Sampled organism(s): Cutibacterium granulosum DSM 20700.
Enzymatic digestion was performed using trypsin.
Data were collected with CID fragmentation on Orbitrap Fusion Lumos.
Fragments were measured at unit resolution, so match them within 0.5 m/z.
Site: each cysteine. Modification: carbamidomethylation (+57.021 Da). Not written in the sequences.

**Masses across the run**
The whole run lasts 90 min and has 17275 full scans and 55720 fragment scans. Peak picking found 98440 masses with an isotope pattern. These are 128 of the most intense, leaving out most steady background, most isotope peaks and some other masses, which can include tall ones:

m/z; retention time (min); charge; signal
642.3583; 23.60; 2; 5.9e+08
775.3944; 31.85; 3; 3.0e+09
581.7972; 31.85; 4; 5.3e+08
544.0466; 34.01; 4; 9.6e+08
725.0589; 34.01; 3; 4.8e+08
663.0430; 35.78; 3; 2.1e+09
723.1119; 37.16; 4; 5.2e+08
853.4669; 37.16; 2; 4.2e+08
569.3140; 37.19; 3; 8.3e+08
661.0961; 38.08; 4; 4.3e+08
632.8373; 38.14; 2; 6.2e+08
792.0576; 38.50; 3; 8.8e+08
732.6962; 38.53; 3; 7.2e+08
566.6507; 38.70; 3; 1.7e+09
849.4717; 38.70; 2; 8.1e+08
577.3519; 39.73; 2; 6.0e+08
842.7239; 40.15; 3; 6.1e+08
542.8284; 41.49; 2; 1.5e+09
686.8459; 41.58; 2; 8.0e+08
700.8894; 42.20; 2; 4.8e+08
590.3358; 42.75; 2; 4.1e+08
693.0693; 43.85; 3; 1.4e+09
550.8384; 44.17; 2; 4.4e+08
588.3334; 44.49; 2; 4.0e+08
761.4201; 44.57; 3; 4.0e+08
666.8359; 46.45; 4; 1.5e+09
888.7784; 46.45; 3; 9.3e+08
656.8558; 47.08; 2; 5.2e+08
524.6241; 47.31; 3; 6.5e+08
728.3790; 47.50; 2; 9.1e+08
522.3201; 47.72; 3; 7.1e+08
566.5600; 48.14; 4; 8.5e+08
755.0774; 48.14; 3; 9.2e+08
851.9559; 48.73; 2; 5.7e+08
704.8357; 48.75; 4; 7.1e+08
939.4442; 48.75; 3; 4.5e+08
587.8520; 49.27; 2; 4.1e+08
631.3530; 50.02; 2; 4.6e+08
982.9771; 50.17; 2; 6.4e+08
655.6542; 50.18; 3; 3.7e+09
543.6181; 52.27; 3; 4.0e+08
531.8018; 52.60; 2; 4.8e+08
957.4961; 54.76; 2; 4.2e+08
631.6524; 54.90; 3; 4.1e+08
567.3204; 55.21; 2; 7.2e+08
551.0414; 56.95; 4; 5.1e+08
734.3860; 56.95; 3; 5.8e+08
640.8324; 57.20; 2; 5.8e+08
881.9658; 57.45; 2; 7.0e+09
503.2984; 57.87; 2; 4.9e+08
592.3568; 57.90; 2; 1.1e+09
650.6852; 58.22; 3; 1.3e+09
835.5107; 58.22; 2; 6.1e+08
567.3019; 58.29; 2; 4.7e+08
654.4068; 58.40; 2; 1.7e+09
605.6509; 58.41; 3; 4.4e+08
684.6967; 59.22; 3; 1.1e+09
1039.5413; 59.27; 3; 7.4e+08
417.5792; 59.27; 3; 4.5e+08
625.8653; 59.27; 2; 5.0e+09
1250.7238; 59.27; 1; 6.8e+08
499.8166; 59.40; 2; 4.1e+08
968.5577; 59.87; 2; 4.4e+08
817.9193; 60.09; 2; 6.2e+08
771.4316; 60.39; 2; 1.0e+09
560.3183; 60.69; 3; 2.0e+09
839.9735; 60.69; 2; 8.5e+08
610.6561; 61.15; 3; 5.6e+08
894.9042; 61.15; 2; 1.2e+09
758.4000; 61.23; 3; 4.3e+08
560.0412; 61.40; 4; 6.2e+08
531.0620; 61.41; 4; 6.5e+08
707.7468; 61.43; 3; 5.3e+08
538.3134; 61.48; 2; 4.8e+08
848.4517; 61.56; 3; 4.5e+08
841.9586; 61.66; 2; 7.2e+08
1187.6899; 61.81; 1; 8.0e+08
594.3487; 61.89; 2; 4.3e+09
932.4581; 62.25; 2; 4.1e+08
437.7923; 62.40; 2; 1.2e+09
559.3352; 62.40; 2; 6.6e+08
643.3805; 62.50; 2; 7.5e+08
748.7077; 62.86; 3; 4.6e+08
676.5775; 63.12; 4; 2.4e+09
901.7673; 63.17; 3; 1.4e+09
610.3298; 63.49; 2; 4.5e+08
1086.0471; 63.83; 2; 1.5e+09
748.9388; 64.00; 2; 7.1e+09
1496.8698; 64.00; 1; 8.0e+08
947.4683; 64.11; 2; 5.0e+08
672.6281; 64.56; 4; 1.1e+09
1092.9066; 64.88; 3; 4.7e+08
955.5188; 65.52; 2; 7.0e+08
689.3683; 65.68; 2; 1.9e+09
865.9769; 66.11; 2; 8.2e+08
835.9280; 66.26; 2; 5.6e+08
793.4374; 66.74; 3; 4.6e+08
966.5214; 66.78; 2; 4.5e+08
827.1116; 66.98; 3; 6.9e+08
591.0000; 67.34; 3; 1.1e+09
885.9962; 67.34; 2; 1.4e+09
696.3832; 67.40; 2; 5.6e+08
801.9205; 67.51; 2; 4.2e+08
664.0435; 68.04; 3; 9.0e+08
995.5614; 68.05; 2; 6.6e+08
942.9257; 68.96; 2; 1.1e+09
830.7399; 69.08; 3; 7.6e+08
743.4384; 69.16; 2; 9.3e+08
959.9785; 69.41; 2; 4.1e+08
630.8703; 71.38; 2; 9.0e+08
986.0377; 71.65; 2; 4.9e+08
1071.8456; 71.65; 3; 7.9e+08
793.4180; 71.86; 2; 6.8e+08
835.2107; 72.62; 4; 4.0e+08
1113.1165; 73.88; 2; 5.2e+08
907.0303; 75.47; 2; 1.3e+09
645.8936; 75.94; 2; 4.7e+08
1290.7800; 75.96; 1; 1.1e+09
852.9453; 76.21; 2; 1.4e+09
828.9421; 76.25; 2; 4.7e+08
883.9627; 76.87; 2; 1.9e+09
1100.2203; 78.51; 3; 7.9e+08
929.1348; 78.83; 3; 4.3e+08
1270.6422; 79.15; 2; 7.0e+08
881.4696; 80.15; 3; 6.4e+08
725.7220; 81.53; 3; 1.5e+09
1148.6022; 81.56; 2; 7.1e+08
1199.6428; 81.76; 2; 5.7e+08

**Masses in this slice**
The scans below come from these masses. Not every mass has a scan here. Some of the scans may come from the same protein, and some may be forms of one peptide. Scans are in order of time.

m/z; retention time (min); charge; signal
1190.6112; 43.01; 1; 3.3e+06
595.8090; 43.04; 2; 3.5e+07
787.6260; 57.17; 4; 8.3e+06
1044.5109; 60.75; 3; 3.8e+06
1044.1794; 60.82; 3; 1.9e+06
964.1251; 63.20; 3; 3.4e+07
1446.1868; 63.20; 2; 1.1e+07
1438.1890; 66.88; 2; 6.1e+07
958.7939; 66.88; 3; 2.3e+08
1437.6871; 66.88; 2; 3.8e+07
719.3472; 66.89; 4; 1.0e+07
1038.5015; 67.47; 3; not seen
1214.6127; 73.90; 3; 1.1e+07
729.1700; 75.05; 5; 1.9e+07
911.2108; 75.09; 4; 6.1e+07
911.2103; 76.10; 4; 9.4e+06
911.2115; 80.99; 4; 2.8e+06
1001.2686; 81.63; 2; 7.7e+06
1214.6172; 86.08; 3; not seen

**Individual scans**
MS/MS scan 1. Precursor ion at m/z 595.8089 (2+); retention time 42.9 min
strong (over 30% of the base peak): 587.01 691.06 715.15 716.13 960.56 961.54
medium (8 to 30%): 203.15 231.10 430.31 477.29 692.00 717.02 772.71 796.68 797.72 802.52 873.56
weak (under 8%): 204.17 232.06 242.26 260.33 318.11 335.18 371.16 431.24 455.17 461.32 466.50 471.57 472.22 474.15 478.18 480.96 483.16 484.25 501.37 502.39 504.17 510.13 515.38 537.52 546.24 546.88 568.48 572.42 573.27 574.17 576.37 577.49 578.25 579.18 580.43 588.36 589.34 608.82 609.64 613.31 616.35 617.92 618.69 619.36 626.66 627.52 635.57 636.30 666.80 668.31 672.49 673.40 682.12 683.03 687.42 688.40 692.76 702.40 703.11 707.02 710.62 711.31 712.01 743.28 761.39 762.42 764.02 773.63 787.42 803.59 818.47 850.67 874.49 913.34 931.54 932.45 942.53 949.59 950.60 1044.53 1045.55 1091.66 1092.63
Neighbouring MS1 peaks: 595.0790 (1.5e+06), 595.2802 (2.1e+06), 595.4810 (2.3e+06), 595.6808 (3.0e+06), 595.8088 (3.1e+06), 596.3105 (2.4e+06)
Candidate: VMSADDAAGLIK (confidence 0.99)
Protein: Acetyl-CoA hydrolase (L860_06380, A0A9X5R3K9)
Identified fragments: y(2) +IK = 260.33, y(4) +GL = 430.31, y(5) +A = 501.37, y(6) +A = 572.42, y(7) +D = 687.42, y(8) +D = 802.52, y(9) +A = 873.56, y(10) +S = 960.56, b(2) +VM = 231.10, b(3) +S = 318.11, b(5) +AD = 504.17, b(6) +D = 619.36, b(8) +AA = 761.39, b(10) +GL = 931.54, b(11) +I = 1044.53, y(10)-H2O = 942.53, b(4)-H2O = 371.16, a(2) = 203.15, precursor-H2O++ = 587.01, y(4) M+1 = 431.24, y(5) M+1 = 502.39, y(6) M+1 = 573.27, y(8) M+1 = 803.59, y(9) M+1 = 874.49, b(10) M+1 = 932.45, y(10) M+1 = 961.54, b(11) M+1 = 1045.55

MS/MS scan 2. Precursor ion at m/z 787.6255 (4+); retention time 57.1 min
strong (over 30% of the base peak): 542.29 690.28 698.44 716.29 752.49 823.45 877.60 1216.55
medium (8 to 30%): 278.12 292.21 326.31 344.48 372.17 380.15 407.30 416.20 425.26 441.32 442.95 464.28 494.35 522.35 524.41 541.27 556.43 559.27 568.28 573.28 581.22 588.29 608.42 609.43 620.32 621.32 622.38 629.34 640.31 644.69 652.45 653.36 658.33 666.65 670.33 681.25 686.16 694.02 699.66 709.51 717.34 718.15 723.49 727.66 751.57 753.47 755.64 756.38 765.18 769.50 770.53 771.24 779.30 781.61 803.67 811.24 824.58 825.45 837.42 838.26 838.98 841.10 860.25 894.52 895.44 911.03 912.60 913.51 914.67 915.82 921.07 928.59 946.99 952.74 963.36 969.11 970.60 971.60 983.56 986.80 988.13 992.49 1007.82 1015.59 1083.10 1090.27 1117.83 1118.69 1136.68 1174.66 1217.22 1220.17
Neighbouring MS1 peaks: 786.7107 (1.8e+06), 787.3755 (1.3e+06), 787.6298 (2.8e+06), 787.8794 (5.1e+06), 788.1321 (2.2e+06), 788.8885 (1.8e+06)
Candidate: Q[Deamidated]KVM[Oxidation]SADDAAGLIKDGDQIGFGGFTGSGYPK (confidence 0.70) or QKVM[Oxidation]SADDAAGLIKDGDQIGFGGFTGSGYPK at M+1 (confidence 0.15)
Either deamidation, or the instrument picked a heavier isotope.
Protein: Acetyl-CoA hydrolase (L860_06380, A0A9X5R3K9), if the peptide is right
Identified fragments (top candidate): y(3) +YPK = 407.30, y(4) +G = 464.28, y(6) +GS = 608.42, y(7) +T = 709.51, y(9) +GF = 913.51, y(10) +G = 970.60, y(12) +GF = 1174.66, b(9) = 963.36, b(24)++ = 1220.17, b(5)-H2O = 573.28, y(6) M+1 = 609.43, y(10) M+1 = 971.60

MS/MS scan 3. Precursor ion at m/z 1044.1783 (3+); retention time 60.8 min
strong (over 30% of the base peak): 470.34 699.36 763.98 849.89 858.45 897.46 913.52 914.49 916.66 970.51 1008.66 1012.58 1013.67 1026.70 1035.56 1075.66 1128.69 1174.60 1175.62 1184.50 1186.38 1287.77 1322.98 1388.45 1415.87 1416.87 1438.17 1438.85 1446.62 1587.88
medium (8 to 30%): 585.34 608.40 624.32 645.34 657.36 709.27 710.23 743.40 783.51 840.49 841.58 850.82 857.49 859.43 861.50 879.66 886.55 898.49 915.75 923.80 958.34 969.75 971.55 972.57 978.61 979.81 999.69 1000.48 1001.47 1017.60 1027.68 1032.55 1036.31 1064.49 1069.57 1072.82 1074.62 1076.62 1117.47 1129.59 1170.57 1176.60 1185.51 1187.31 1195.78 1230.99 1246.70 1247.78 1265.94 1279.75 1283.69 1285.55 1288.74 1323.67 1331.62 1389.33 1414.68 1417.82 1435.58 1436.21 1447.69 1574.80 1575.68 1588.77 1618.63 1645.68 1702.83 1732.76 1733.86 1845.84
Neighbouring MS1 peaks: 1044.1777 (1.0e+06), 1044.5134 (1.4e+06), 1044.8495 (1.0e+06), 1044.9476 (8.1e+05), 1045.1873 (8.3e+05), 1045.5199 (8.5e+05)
Candidate: QKVMSADDAAGLIKDGDQIGFGGFTGSGYPK (confidence 0.99)
Protein: Acetyl-CoA hydrolase (L860_06380, A0A9X5R3K9)
Identified fragments: y(6) = 608.40, y(7) +T = 709.27, y(9) +GF = 913.52, y(10) +G = 970.51, y(11) +F = 1117.47, y(12) +G = 1174.60, y(13) +I = 1287.77, y(14) +Q = 1415.87, y(16) +GD = 1587.88, y(17) +D = 1702.83, y(19)++ +IK = 972.57, y(23)++ = 1128.69, y(24)++ +D = 1186.38, y(27)++ +SAD = 1322.98, y(28)++ +M = 1388.45, y(29)++ +V = 1438.17, b(6) = 645.34, b(10) = 1017.60, b(11) +G = 1074.62, b(17)++ = 858.45, b(4)-NH3 = 470.34, b(7)-NH3 = 743.40, b(8)-H2O = 857.49, b(10)-NH3 = 1000.48, b(12)-NH3 = 1170.57, b(13)-NH3 = 1283.69, y(7) M+1 = 710.23, y(9) M+1 = 914.49, y(10) M+1 = 971.55, b(10)-NH3 M+1 = 1001.47, y(12) M+1 = 1175.62, y(13) M+1 = 1288.74, y(14) M+1 = 1416.87, y(16) M+1 = 1588.77

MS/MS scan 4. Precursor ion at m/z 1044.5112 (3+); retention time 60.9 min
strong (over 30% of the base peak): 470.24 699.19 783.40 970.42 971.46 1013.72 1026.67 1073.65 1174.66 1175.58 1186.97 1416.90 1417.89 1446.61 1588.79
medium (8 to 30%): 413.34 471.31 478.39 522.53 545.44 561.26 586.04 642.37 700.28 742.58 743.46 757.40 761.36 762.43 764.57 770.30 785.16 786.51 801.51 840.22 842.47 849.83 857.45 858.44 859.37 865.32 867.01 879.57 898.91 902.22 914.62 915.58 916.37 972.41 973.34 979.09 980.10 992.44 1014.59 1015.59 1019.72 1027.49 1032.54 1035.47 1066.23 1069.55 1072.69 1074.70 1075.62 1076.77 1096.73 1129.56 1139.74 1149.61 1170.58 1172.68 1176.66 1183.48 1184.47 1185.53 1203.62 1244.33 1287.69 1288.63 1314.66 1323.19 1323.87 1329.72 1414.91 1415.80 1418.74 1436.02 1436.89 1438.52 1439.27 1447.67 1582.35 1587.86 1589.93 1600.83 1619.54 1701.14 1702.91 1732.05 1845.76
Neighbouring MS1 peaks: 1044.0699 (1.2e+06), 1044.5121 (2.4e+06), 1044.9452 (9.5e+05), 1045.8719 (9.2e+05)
Candidate: QKVMSADDAAGLIKDGDQIGFGGFTGSGYPK at M+1 (confidence 0.30) or QKVMSADDAAGLIKDGDQ[Deamidated]IGFGGFTGSGYPK (confidence 0.05)
Either deamidation, or the instrument picked a heavier isotope.
Protein: Acetyl-CoA hydrolase (L860_06380, A0A9X5R3K9), if the peptide is right
Identified fragments (top candidate): y(10) = 970.42, y(12) +GF = 1174.66, y(13) +I = 1287.69, y(14) +Q = 1415.80, y(16) +GD = 1587.86, y(17) +D = 1702.91, b(16) = 1600.83, b(19)++ +DQI = 979.09, b(4)-NH3 = 470.24, b(8)-H2O = 857.45, b(12)-NH3 = 1170.58, b(17)++ or b(8)-NH3 = 858.44, y(10) M+1 = 971.46, y(12) M+1 = 1175.58, y(13) M+1 = 1288.63

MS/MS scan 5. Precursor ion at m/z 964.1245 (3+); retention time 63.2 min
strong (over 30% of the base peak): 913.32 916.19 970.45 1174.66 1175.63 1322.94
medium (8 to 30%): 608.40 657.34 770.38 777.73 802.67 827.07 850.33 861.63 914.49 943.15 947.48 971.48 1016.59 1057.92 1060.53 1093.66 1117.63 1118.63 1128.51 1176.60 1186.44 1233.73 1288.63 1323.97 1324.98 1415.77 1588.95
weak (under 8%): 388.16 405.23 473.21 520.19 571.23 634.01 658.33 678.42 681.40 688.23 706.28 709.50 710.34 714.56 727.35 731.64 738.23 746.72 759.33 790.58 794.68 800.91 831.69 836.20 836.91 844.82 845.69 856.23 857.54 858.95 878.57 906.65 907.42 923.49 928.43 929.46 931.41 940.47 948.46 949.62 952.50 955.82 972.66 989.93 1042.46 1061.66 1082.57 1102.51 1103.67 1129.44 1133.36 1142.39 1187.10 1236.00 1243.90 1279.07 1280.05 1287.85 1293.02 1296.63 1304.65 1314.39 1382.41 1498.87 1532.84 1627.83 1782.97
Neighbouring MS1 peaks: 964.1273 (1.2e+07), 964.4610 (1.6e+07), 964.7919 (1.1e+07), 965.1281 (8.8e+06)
Against scan 3, the neutral mass is about 240.16 Da lighter. Shared peaks include that scan's y(10), y(11), y(12), y(13), y(14), y(23)++, y(24)++ and y(27)++. Moved by the same mass: scan 3's b(6) to 405.23 (b(4) here).
Candidate: VM[Oxidation]SADDAAGLIKDGDQIGFGGFTGSGYPK (confidence 0.99)
Protein: Acetyl-CoA hydrolase (L860_06380, A0A9X5R3K9)
Identified fragments: y(6) = 608.40, y(7) +T = 709.50, y(9) +GF = 913.32, y(10) +G = 970.45, y(11) +F = 1117.63, y(12) +G = 1174.66, y(13) +I = 1287.85, y(14) +Q = 1415.77, y(16)++ +GD = 794.68, y(18)++ +KD = 916.19, y(21)++ +GLI = 1057.92, y(23)++ +AA = 1128.51, y(24)++ +D = 1186.44, y(25)++ +D = 1243.90, y(27)++ +SA = 1322.94, b(4) = 405.23, b(5) +D = 520.19, b(7) +DA = 706.28, b(10) +AGL = 947.48, b(11) +I = 1060.53, b(16)++ = 802.67, b(17)++ +I = 858.95, b(8)-H2O = 759.33, b(26)-H2O++ = 1233.73, y(9) M+1 = 914.49, b(10) M+1 = 948.46, y(10) M+1 = 971.48, b(11) M+1 = 1061.66, y(11) M+1 = 1118.63, y(12) M+1 = 1175.63

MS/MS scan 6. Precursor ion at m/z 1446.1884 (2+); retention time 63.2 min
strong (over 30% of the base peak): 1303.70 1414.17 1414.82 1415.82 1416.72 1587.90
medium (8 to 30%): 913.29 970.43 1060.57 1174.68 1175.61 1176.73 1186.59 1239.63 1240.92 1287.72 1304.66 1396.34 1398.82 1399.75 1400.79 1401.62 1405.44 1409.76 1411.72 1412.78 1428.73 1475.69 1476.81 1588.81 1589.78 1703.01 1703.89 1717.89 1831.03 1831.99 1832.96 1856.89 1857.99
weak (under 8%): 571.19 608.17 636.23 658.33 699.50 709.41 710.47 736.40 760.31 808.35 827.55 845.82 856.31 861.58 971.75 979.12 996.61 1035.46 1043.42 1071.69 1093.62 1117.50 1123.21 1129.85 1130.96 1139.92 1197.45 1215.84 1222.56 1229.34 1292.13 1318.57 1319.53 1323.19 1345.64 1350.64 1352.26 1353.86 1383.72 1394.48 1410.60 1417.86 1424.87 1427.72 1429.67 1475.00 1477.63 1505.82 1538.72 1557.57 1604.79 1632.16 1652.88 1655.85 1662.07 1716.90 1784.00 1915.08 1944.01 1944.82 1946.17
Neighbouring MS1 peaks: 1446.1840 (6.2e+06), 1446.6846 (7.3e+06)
Against scan 5, this peptide measures about 1.01 Da heavier. Shared peaks include that scan's b(11), y(7), y(10), y(11), y(12), y(13), y(24)++ and y(27)++.
Candidate: VM[Oxidation]SADDAAGLIKDGDQ[Deamidated]IGFGGFTGSGYPK (confidence 0.85)
Protein: Acetyl-CoA hydrolase (L860_06380, A0A9X5R3K9)
Identified fragments: y(7) = 709.41, y(10) +GGF = 970.43, y(11) +F = 1117.50, y(12) +G = 1174.68, y(13) +I = 1287.72, y(14) +Q[Deamidated] = 1416.72, y(16) +GD = 1588.81, y(17) +D = 1703.89, y(22)++ = 1093.62, y(24)++ +DA = 1186.59, y(27)++ +SAD = 1323.19, b(11) = 1060.57, b(13) +KD = 1303.70, b(15) +GD = 1475.69, b(16) +Q[Deamidated] = 1604.79, b(17) +I = 1717.89, y(14)-H2O = 1398.82, y(7) M+1 = 710.47, y(12) M+1 = 1175.61, b(13) M+1 = 1304.66, y(14) M+1 = 1417.86, b(15) M+1 = 1476.81, y(16) M+1 = 1589.78

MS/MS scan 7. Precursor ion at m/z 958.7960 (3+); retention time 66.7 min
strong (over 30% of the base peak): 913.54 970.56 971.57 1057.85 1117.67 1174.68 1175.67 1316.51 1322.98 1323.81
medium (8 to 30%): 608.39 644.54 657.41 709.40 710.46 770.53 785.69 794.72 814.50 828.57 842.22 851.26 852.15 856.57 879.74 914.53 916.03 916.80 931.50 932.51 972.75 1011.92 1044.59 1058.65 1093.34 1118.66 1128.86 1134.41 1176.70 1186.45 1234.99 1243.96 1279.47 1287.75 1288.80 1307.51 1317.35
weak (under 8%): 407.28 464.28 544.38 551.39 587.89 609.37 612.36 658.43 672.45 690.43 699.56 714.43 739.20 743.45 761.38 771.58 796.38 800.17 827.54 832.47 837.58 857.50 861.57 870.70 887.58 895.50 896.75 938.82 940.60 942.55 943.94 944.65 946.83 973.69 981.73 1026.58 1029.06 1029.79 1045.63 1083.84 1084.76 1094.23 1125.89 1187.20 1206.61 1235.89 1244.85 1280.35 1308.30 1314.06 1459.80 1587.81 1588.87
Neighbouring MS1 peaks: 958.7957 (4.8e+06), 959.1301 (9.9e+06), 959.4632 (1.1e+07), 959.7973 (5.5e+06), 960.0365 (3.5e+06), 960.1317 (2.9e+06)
Against scan 5, this peptide measures about 15.99 Da lighter. Recurring here: that scan's y(11), y(12), y(18)++, y(21)++, y(23)++, y(24)++, y(25)++ and y(27)++. Shifted by that mass, divided by the ion's charge: that scan's b(7) to 690.43, b(10) to 931.50, b(11) to 1044.59, b(17)++ to 851.26.
Candidate: VMSADDAAGLIKDGDQIGFGGFTGSGYPK (confidence 0.99)
Protein: Acetyl-CoA hydrolase (L860_06380, A0A9X5R3K9)
Identified fragments: y(3) +YPK = 407.28, y(4) +G = 464.28, y(5) +S = 551.39, y(6) +G = 608.39, y(7) +T = 709.40, y(8) +F = 856.57, y(9) +G = 913.54, y(10) +G = 970.56, y(11) +F = 1117.67, y(12) +G = 1174.68, y(12)++ = 587.89, y(18)++ = 916.03, y(20)++ +LI = 1029.06, y(21)++ +G = 1057.85, y(22)++ +A = 1093.34, y(23)++ +A = 1128.86, y(24)++ +D = 1186.45, y(25)++ +D = 1243.96, y(26)++ +A = 1279.47, y(27)++ +S = 1322.98, b(7) = 690.43, b(8) +A = 761.38, b(10) +GL = 931.50, b(11) +I = 1044.59, b(15) = 1459.80, b(17)++ +QI = 851.26, b(18)++ +G = 879.74, b(20)++ +FG = 981.73, b(23)++ +GFT = 1134.41, b(27)++ = 1316.51, y(9)-H2O = 895.50, b(8)-H2O = 743.45, b(11)-H2O = 1026.58, b(17)-H2O++ = 842.22, b(13)++ or y(13)++ = 644.54, y(16)++ or b(16)++ = 794.72, b(26)++ or y(25)-H2O++ = 1234.99, y(13) or b(13) = 1287.75, y(6) M+1 = 609.37, y(7) M+1 = 710.46, y(8) M+1 = 857.50, y(9) M+1 = 914.53, b(10) M+1 = 932.51, y(10) M+1 = 971.57, b(11) M+1 = 1045.63, y(11) M+1 = 1118.66, y(12) M+1 = 1175.67

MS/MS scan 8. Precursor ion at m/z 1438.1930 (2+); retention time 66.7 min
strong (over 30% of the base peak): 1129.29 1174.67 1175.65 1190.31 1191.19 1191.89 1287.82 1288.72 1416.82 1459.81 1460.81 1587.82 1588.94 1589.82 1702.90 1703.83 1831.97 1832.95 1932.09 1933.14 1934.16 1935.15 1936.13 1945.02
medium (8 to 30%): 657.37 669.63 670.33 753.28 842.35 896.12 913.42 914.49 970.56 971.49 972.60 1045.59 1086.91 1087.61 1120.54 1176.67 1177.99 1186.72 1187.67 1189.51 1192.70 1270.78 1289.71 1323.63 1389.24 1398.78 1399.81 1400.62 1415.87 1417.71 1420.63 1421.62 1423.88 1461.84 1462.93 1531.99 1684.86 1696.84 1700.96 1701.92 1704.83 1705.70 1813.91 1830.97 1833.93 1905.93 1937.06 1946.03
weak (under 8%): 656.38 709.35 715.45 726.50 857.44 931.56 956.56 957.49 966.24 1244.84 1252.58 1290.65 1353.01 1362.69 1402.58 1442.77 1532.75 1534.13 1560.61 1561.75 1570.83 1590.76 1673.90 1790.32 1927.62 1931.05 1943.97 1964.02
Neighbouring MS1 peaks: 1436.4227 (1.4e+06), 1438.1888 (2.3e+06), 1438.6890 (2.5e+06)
Against scan 7, the neutral mass is about 1.01 Da heavier. Shared peaks include that scan's b(10), b(15), y(10), y(12), y(23)++ and y(24)++.
Candidate: VMSADDAAGLIKDGDQ[Deamidated]IGFGGFTGSGYPK (confidence 0.65) or VMSADDAAGLIKDGDQIGFGGFTGSGYPK at M+1 (confidence 0.20)
Either deamidation, or the instrument picked a heavier isotope.
Protein: Acetyl-CoA hydrolase (L860_06380, A0A9X5R3K9)
Identified fragments (top candidate): y(10) = 970.56, y(12) +GF = 1174.67, y(14) +Q[Deamidated]I = 1416.82, y(16) +GD = 1588.94, y(18) +KD = 1831.97, y(19) +I = 1945.02, y(23)++ = 1129.29, y(24)++ +D = 1186.72, b(10) = 931.56, b(15) = 1459.81, b(17) +Q[Deamidated]I = 1701.92, b(19) +GF = 1905.93, y(14)-H2O = 1398.78, y(14)-NH3 = 1399.81, b(15)-NH3 = 1442.77, b(17)-NH3 = 1684.86, a(17) = 1673.90, y(9) or b(10)-H2O = 913.42, y(13)-NH3 or b(13)-NH3 = 1270.78, y(13) or b(13) = 1287.82, y(14)-NH3 M+1 = 1400.62, y(14) M+1 = 1417.71, y(16) M+1 = 1589.82, y(18) M+1 = 1832.95

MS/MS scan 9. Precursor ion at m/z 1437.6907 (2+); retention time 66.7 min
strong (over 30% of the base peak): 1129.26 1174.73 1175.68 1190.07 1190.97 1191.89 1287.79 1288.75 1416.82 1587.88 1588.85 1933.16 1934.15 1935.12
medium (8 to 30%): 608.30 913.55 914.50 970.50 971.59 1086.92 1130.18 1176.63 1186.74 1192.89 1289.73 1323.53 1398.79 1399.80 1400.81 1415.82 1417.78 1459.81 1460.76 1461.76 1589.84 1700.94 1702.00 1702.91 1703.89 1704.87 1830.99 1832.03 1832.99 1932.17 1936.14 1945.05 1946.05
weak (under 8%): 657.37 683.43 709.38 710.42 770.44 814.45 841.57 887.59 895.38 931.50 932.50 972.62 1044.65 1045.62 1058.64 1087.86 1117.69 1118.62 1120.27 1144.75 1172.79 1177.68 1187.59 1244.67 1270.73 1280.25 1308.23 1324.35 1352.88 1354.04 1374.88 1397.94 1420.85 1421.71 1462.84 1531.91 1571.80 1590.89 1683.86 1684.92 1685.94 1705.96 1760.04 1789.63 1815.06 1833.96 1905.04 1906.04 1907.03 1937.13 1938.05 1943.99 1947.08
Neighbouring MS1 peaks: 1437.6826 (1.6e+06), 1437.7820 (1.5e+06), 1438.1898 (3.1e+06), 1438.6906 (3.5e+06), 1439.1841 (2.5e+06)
Same neutral mass as scan 7, in a different charge state and at about the same time. Recurring here: that scan's b(10), b(11), b(15), y(6), y(7), y(10), y(11) and y(12).
Candidate: VMSADDAAGLIKDGDQIGFGGFTGSGYPK (confidence 0.90)
Protein: Acetyl-CoA hydrolase (L860_06380, A0A9X5R3K9)
Identified fragments: y(6) = 608.30, y(7) +T = 709.38, y(10) +GGF = 970.50, y(11) +F = 1117.69, y(12) +G = 1174.73, y(14) +QI = 1415.82, y(16) +GD = 1587.88, y(17) +D = 1702.91, y(18) +K = 1830.99, b(10) = 931.50, b(11) +I = 1044.65, b(12) +K = 1172.79, b(15) +DGD = 1459.81, b(17) +QI = 1700.94, b(19) +GF = 1905.04, y(14)-NH3 = 1398.79, y(17)-H2O = 1684.92, b(10)-NH3 = 914.50, b(17)-NH3 = 1683.86, b(20)-NH3 = 1945.05, a(12) = 1144.75, y(9) or b(10)-H2O = 913.55, y(13) or b(13) = 1287.79, y(7) M+1 = 710.42, y(10) M+1 = 971.59, b(11) M+1 = 1045.62, b(20)-NH3 M+1 = 1946.05

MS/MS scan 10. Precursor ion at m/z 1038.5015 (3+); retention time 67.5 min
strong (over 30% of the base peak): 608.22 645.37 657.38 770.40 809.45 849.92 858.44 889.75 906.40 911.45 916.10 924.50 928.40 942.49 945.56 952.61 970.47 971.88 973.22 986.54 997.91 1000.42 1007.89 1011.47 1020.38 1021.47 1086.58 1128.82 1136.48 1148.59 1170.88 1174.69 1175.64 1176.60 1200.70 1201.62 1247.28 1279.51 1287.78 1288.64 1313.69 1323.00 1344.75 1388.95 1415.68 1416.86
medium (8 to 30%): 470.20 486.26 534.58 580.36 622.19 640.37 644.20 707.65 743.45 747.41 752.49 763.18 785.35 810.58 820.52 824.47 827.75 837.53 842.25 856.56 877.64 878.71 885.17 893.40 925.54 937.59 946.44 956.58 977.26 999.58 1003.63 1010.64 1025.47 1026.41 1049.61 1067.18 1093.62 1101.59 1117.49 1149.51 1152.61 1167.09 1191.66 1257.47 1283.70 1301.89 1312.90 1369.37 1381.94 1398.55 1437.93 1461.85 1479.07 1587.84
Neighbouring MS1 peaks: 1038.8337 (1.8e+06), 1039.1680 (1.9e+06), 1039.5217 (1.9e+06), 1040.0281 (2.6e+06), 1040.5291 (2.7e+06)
Compared with scan 3, the neutral mass is about 17.03 Da lighter. Shared peaks include scan 3's y(11), y(12), y(13), y(14), y(16), y(23)++, y(27)++ and y(29)++. Shifted by that mass, divided by the ion's charge: that scan's b(10) to 1000.42, b(17)++ to 849.92.
Candidate: [Gln->pyro-Glu]-QKVMSADDAAGLIKDGDQIGFGGFTGSGYPK (confidence 0.99)
Protein: Acetyl-CoA hydrolase (L860_06380, A0A9X5R3K9)
Identified fragments: y(6) = 608.22, y(8) +FT = 856.56, y(10) +GG = 970.47, y(11) +F = 1117.49, y(12) +G = 1174.69, y(13) +I = 1287.78, y(14) +Q = 1415.68, y(16) +GD = 1587.84, y(18)++ +KD = 916.10, y(23)++ = 1128.82, y(26)++ +ADD = 1279.51, y(27)++ +S = 1323.00, y(29)++ +VM = 1437.93, b(4) = 470.20, b(7) +SAD = 743.45, b(8) +D = 858.44, b(10) +AA = 1000.42, b(13) +GLI = 1283.70, b(17)++ = 849.92, b(12)-H2O = 1152.61, y(13) M+1 = 1288.64, y(14) M+1 = 1416.86

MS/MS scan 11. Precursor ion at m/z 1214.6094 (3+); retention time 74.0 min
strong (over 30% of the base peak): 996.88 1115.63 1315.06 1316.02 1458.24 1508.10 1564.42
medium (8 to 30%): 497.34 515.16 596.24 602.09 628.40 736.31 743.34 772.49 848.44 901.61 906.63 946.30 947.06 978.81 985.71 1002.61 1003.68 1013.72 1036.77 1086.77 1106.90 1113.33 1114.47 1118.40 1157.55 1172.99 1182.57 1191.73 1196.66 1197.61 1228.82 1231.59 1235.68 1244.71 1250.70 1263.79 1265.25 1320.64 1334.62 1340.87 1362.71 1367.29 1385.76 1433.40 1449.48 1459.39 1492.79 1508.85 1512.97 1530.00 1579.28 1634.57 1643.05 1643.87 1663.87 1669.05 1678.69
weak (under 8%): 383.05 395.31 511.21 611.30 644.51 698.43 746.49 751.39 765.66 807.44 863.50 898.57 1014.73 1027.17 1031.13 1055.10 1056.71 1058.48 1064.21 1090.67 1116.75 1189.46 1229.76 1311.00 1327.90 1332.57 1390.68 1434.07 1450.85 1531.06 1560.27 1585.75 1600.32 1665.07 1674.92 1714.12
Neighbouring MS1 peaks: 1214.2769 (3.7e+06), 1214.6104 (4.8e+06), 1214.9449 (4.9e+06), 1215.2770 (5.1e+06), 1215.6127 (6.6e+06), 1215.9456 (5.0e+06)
Candidate: NGAISAIVPMVSHVDHTEHDGM[Oxidation]VIITEQGIADLR (confidence 0.70) or NGAISAIVPM[Oxidation]VSHVDHTEHDGMVIITEQGIADLR (confidence 0.20)
The site of the modification is ambiguous.
Protein: a variant or close relative of Acetyl-CoA hydrolase (L860_06380, A0A9X5R3K9)
Identified fragments (top candidate): y(6) = 644.51, y(7) +Q = 772.49, y(8) +E = 901.61, y(9) +T = 1002.61, y(10) +I = 1115.63, y(11) +I = 1228.82, y(12) +V = 1327.90, y(26)++ = 1458.24, y(27)++ +V = 1508.10, y(28)++ +I = 1564.42, y(29)++ +A = 1600.32, y(30)++ +S = 1643.87, b(15)++ = 746.49, b(25)++ = 1320.64, b(6)-NH3 = 497.34, b(32)-H2O++ = 1669.05, y(10) M+1 = 1116.75, y(11) M+1 = 1229.76

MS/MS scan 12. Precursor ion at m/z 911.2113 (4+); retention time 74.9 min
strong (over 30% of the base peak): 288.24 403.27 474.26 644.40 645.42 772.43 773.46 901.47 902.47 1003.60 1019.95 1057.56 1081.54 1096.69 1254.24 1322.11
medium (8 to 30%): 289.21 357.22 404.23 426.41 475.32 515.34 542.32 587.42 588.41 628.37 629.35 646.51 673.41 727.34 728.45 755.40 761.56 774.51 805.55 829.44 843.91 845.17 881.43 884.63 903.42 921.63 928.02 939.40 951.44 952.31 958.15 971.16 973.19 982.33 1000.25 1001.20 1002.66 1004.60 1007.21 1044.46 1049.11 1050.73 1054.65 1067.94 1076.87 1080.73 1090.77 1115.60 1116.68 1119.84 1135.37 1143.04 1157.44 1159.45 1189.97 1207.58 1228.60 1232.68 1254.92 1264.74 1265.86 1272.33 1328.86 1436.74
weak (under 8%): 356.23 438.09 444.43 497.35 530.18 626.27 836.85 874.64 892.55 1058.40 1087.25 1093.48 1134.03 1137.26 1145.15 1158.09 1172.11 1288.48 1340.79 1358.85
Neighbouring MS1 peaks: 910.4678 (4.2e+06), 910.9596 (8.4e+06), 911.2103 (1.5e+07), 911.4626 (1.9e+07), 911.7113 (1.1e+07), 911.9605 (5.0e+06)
Candidate: NGAISAIVPM[Oxidation]VSHVDHTEHDGMVIITEQGIADLR (confidence 0.55) or NGAISAIVPMVSHVDHTEHDGM[Oxidation]VIITEQGIADLR (confidence 0.45)
The site of the modification is ambiguous.
Protein: a variant or close relative of Acetyl-CoA hydrolase (L860_06380, A0A9X5R3K9)
Identified fragments (top candidate): y(2) +LR = 288.24, y(3) +D = 403.27, y(4) +A = 474.26, y(5) +I = 587.42, y(6) +G = 644.40, y(7) +Q = 772.43, y(8) +E = 901.47, y(9) +T = 1002.66, y(10) +I = 1115.60, y(11) +I = 1228.60, y(16)++ = 884.63, y(31)+++ = 1134.03, b(4) = 356.23, b(22)++ = 1158.09, b(23)++ +V = 1207.58, y(7)-NH3 = 755.40, b(6)-NH3 = 497.35, b(9)-H2O or b(23)+++ = 805.55, y(4) M+1 = 475.32, y(5) M+1 = 588.41

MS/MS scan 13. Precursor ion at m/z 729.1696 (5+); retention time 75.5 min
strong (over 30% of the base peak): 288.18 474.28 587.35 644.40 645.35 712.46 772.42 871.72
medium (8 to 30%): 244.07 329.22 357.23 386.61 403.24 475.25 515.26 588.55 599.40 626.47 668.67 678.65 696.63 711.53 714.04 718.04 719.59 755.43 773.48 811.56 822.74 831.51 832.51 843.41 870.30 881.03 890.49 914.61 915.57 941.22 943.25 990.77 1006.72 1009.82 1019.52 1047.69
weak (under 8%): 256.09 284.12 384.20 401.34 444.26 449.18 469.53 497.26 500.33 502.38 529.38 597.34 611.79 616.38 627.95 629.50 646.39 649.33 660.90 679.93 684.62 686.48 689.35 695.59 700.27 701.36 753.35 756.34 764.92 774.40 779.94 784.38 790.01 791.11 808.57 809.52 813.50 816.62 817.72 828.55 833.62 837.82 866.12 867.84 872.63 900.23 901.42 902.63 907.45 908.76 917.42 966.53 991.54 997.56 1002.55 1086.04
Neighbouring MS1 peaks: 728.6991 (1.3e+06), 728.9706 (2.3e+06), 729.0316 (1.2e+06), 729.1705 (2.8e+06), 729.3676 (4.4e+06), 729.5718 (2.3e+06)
Candidate: NGAISAIVPM[Oxidation]VSHVDHTEHDGMVIITEQGIADLR (confidence 0.80) or NGAISAIVPMVSHVDHTEHDGM[Oxidation]VIITEQGIADLR (confidence 0.10)
The site of the modification is ambiguous.
Protein: a variant or close relative of Acetyl-CoA hydrolase (L860_06380, A0A9X5R3K9)
Identified fragments (top candidate): y(2) +LR = 288.18, y(3) +D = 403.24, y(4) +A = 474.28, y(5) +I = 587.35, y(6) +G = 644.40, y(7) +Q = 772.42, y(8) +E = 901.42, y(9) +T = 1002.55, y(19)+++ = 712.46, b(19)++ = 1006.72, b(24)+++ = 843.41, b(25)+++ +I = 881.03, b(26)+++ +T = 914.61, y(7)-NH3 = 755.43, b(6)-NH3 = 497.26, a(7) = 599.40, y(4) M+1 = 475.25, y(5) M+1 = 588.55, y(6) M+1 = 645.35, y(7)-NH3 M+1 = 756.34, y(7) M+1 = 773.48

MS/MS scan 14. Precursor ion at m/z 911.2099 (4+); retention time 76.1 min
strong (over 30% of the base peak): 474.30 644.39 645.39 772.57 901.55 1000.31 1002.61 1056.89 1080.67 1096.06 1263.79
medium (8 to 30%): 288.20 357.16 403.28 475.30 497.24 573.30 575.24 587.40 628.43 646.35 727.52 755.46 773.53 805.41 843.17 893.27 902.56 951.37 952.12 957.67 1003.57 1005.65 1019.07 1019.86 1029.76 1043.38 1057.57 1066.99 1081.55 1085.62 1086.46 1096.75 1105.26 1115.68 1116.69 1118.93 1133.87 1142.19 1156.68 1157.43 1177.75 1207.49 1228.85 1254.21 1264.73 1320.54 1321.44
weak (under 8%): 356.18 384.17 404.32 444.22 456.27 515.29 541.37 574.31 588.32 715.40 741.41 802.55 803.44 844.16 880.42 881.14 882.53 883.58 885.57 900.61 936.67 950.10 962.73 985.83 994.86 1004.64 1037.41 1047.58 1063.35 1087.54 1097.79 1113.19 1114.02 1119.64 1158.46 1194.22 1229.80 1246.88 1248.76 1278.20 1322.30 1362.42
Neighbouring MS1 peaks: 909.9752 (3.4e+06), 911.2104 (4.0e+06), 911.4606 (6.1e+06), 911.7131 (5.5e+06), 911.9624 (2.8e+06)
Candidate: NGAISAIVPM[Oxidation]VSHVDHTEHDGMVIITEQGIADLR (confidence 0.70) or NGAISAIVPMVSHVDHTEHDGM[Oxidation]VIITEQGIADLR (confidence 0.30)
The site of the modification is ambiguous.
Protein: a variant or close relative of Acetyl-CoA hydrolase (L860_06380, A0A9X5R3K9)
Identified fragments (top candidate): y(2) +LR = 288.20, y(3) +D = 403.28, y(4) +A = 474.30, y(5) +I = 587.40, y(6) +G = 644.39, y(7) +Q = 772.57, y(8) +E = 901.55, y(9) +T = 1002.61, y(10) +I = 1115.68, y(11) +I = 1228.85, b(4) = 356.18, b(12) = 1156.68, b(23)++ = 1207.49, b(30)+++ = 1056.89, b(31)+++ +A = 1080.67, y(4)-H2O = 456.27, y(7)-NH3 = 755.46, y(23)-H2O++ = 1278.20, y(3) M+1 = 404.32, y(4) M+1 = 475.30, y(5) M+1 = 588.32, y(6) M+1 = 645.39, y(7) M+1 = 773.53, y(8) M+1 = 902.56, y(9) M+1 = 1003.57, y(10) M+1 = 1116.69, y(11) M+1 = 1229.80

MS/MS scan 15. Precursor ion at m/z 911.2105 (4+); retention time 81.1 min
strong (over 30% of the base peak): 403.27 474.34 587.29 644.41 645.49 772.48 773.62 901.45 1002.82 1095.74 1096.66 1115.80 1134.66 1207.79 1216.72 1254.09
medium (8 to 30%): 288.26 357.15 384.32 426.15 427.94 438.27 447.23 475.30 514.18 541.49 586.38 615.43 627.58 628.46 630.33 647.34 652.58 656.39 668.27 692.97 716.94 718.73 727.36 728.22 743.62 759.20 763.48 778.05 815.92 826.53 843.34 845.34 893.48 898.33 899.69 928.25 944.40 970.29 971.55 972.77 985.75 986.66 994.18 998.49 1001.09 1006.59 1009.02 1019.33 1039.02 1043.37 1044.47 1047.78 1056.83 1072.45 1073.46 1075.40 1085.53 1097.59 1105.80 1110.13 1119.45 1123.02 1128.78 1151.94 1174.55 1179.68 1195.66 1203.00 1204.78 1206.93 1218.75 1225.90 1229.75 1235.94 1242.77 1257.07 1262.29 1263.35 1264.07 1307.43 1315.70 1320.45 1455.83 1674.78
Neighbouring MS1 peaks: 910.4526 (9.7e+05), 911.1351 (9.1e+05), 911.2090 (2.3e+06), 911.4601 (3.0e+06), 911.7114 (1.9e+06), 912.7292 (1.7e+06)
Candidate: NGAISAIVPM[Oxidation]VSHVDHTEHDGMVIITEQGIADLR (confidence 0.95) or NGAISAIVPMVSHVDHTEHDGM[Oxidation]VIITEQGIADLR (confidence 0.05)
The site of the modification is ambiguous.
Protein: a variant or close relative of Acetyl-CoA hydrolase (L860_06380, A0A9X5R3K9)
Identified fragments (top candidate): y(2) +LR = 288.26, y(3) +D = 403.27, y(4) +A = 474.34, y(5) +I = 587.29, y(6) +G = 644.41, y(7) +Q = 772.48, y(8) +E = 901.45, y(9) +T = 1002.82, y(10) +I = 1115.80, b(6) = 514.18, b(13)++ = 647.34, b(19)++ = 1006.59, b(23)++ = 1207.79, b(24)++ +I = 1264.07, y(4) M+1 = 475.30, y(6) M+1 = 645.49, y(7) M+1 = 773.62

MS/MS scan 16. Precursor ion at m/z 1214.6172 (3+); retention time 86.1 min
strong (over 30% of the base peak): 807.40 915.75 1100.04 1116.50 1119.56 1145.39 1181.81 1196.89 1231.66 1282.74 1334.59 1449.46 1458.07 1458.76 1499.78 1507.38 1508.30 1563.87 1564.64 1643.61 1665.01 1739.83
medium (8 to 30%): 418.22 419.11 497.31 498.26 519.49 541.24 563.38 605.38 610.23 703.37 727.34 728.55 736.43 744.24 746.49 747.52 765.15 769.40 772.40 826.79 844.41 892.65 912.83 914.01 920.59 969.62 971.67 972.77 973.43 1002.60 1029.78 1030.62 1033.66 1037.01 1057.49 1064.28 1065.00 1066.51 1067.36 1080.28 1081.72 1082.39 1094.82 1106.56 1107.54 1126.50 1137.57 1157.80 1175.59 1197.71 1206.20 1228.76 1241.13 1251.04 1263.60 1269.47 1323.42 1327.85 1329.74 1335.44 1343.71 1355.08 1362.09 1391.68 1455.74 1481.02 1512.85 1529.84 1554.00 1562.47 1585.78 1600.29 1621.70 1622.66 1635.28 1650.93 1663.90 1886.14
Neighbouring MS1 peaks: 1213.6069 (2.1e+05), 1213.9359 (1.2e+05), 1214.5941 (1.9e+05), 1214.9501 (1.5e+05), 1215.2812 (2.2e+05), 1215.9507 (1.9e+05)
Candidate: NGAISAIVPMVSHVDHTEHDGM[Oxidation]VIITEQGIADLR (confidence 0.85)
Protein: a variant or close relative of Acetyl-CoA hydrolase (L860_06380, A0A9X5R3K9)
Identified fragments: y(7) = 772.40, y(9) +TE = 1002.60, y(11) +II = 1228.76, y(12) +V = 1327.85, y(16)++ = 892.65, y(26)++ = 1458.76, y(29)++ +AIV = 1600.29, y(30)++ +S = 1643.61, b(15)++ = 746.49, b(28)++ = 1499.78, b(6)-NH3 = 497.31, b(7)-NH3 = 610.23, y(32)+++ or b(22)++ = 1157.80

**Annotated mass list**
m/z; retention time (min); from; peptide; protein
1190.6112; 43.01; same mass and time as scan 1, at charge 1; VMSADDAAGLIK; Acetyl-CoA hydrolase (A0A9X5R3K9)
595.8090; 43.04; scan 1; VMSADDAAGLIK; Acetyl-CoA hydrolase (A0A9X5R3K9)
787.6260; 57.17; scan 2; Q[Deamidated]KVM[Oxidation]SADDAAGLIKDGDQIGFGGFTGSGYPK (uncertain); Acetyl-CoA hydrolase (A0A9X5R3K9), if the peptide is right
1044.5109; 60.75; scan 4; QKVMSADDAAGLIKDGDQIGFGGFTGSGYPK at M+1 (only a guess); Acetyl-CoA hydrolase (A0A9X5R3K9), if the peptide is right
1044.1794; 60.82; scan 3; QKVMSADDAAGLIKDGDQIGFGGFTGSGYPK; Acetyl-CoA hydrolase (A0A9X5R3K9)
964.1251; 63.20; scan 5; VM[Oxidation]SADDAAGLIKDGDQIGFGGFTGSGYPK; Acetyl-CoA hydrolase (A0A9X5R3K9)
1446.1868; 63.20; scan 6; VM[Oxidation]SADDAAGLIKDGDQ[Deamidated]IGFGGFTGSGYPK; Acetyl-CoA hydrolase (A0A9X5R3K9)
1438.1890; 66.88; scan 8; VMSADDAAGLIKDGDQ[Deamidated]IGFGGFTGSGYPK (uncertain); Acetyl-CoA hydrolase (A0A9X5R3K9)
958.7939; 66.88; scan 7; VMSADDAAGLIKDGDQIGFGGFTGSGYPK; Acetyl-CoA hydrolase (A0A9X5R3K9)
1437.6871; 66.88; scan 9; VMSADDAAGLIKDGDQIGFGGFTGSGYPK; Acetyl-CoA hydrolase (A0A9X5R3K9)
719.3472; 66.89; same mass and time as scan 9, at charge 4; VMSADDAAGLIKDGDQIGFGGFTGSGYPK; Acetyl-CoA hydrolase (A0A9X5R3K9)
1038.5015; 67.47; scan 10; [Gln->pyro-Glu]-QKVMSADDAAGLIKDGDQIGFGGFTGSGYPK; Acetyl-CoA hydrolase (A0A9X5R3K9)
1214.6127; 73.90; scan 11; NGAISAIVPMVSHVDHTEHDGM[Oxidation]VIITEQGIADLR (site uncertain); a variant or close relative of Acetyl-CoA hydrolase (A0A9X5R3K9)
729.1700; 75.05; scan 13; NGAISAIVPM[Oxidation]VSHVDHTEHDGMVIITEQGIADLR (site uncertain); a variant or close relative of Acetyl-CoA hydrolase (A0A9X5R3K9)
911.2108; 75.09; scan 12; NGAISAIVPM[Oxidation]VSHVDHTEHDGMVIITEQGIADLR (site uncertain); a variant or close relative of Acetyl-CoA hydrolase (A0A9X5R3K9)
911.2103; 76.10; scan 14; NGAISAIVPM[Oxidation]VSHVDHTEHDGMVIITEQGIADLR (site uncertain); a variant or close relative of Acetyl-CoA hydrolase (A0A9X5R3K9)
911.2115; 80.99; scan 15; NGAISAIVPM[Oxidation]VSHVDHTEHDGMVIITEQGIADLR (site uncertain); a variant or close relative of Acetyl-CoA hydrolase (A0A9X5R3K9)
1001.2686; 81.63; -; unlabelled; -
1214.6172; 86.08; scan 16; NGAISAIVPMVSHVDHTEHDGM[Oxidation]VIITEQGIADLR; a variant or close relative of Acetyl-CoA hydrolase (A0A9X5R3K9)

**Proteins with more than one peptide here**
- Scans 1, 3, 5, 6, 7, 8, 9, 10, 11, 12, 13, 14, 15 and 16: 4 peptides of Acetyl-CoA hydrolase (L860_06380, A0A9X5R3K9) or of its close relatives. Scans 2 and 4 may belong here too.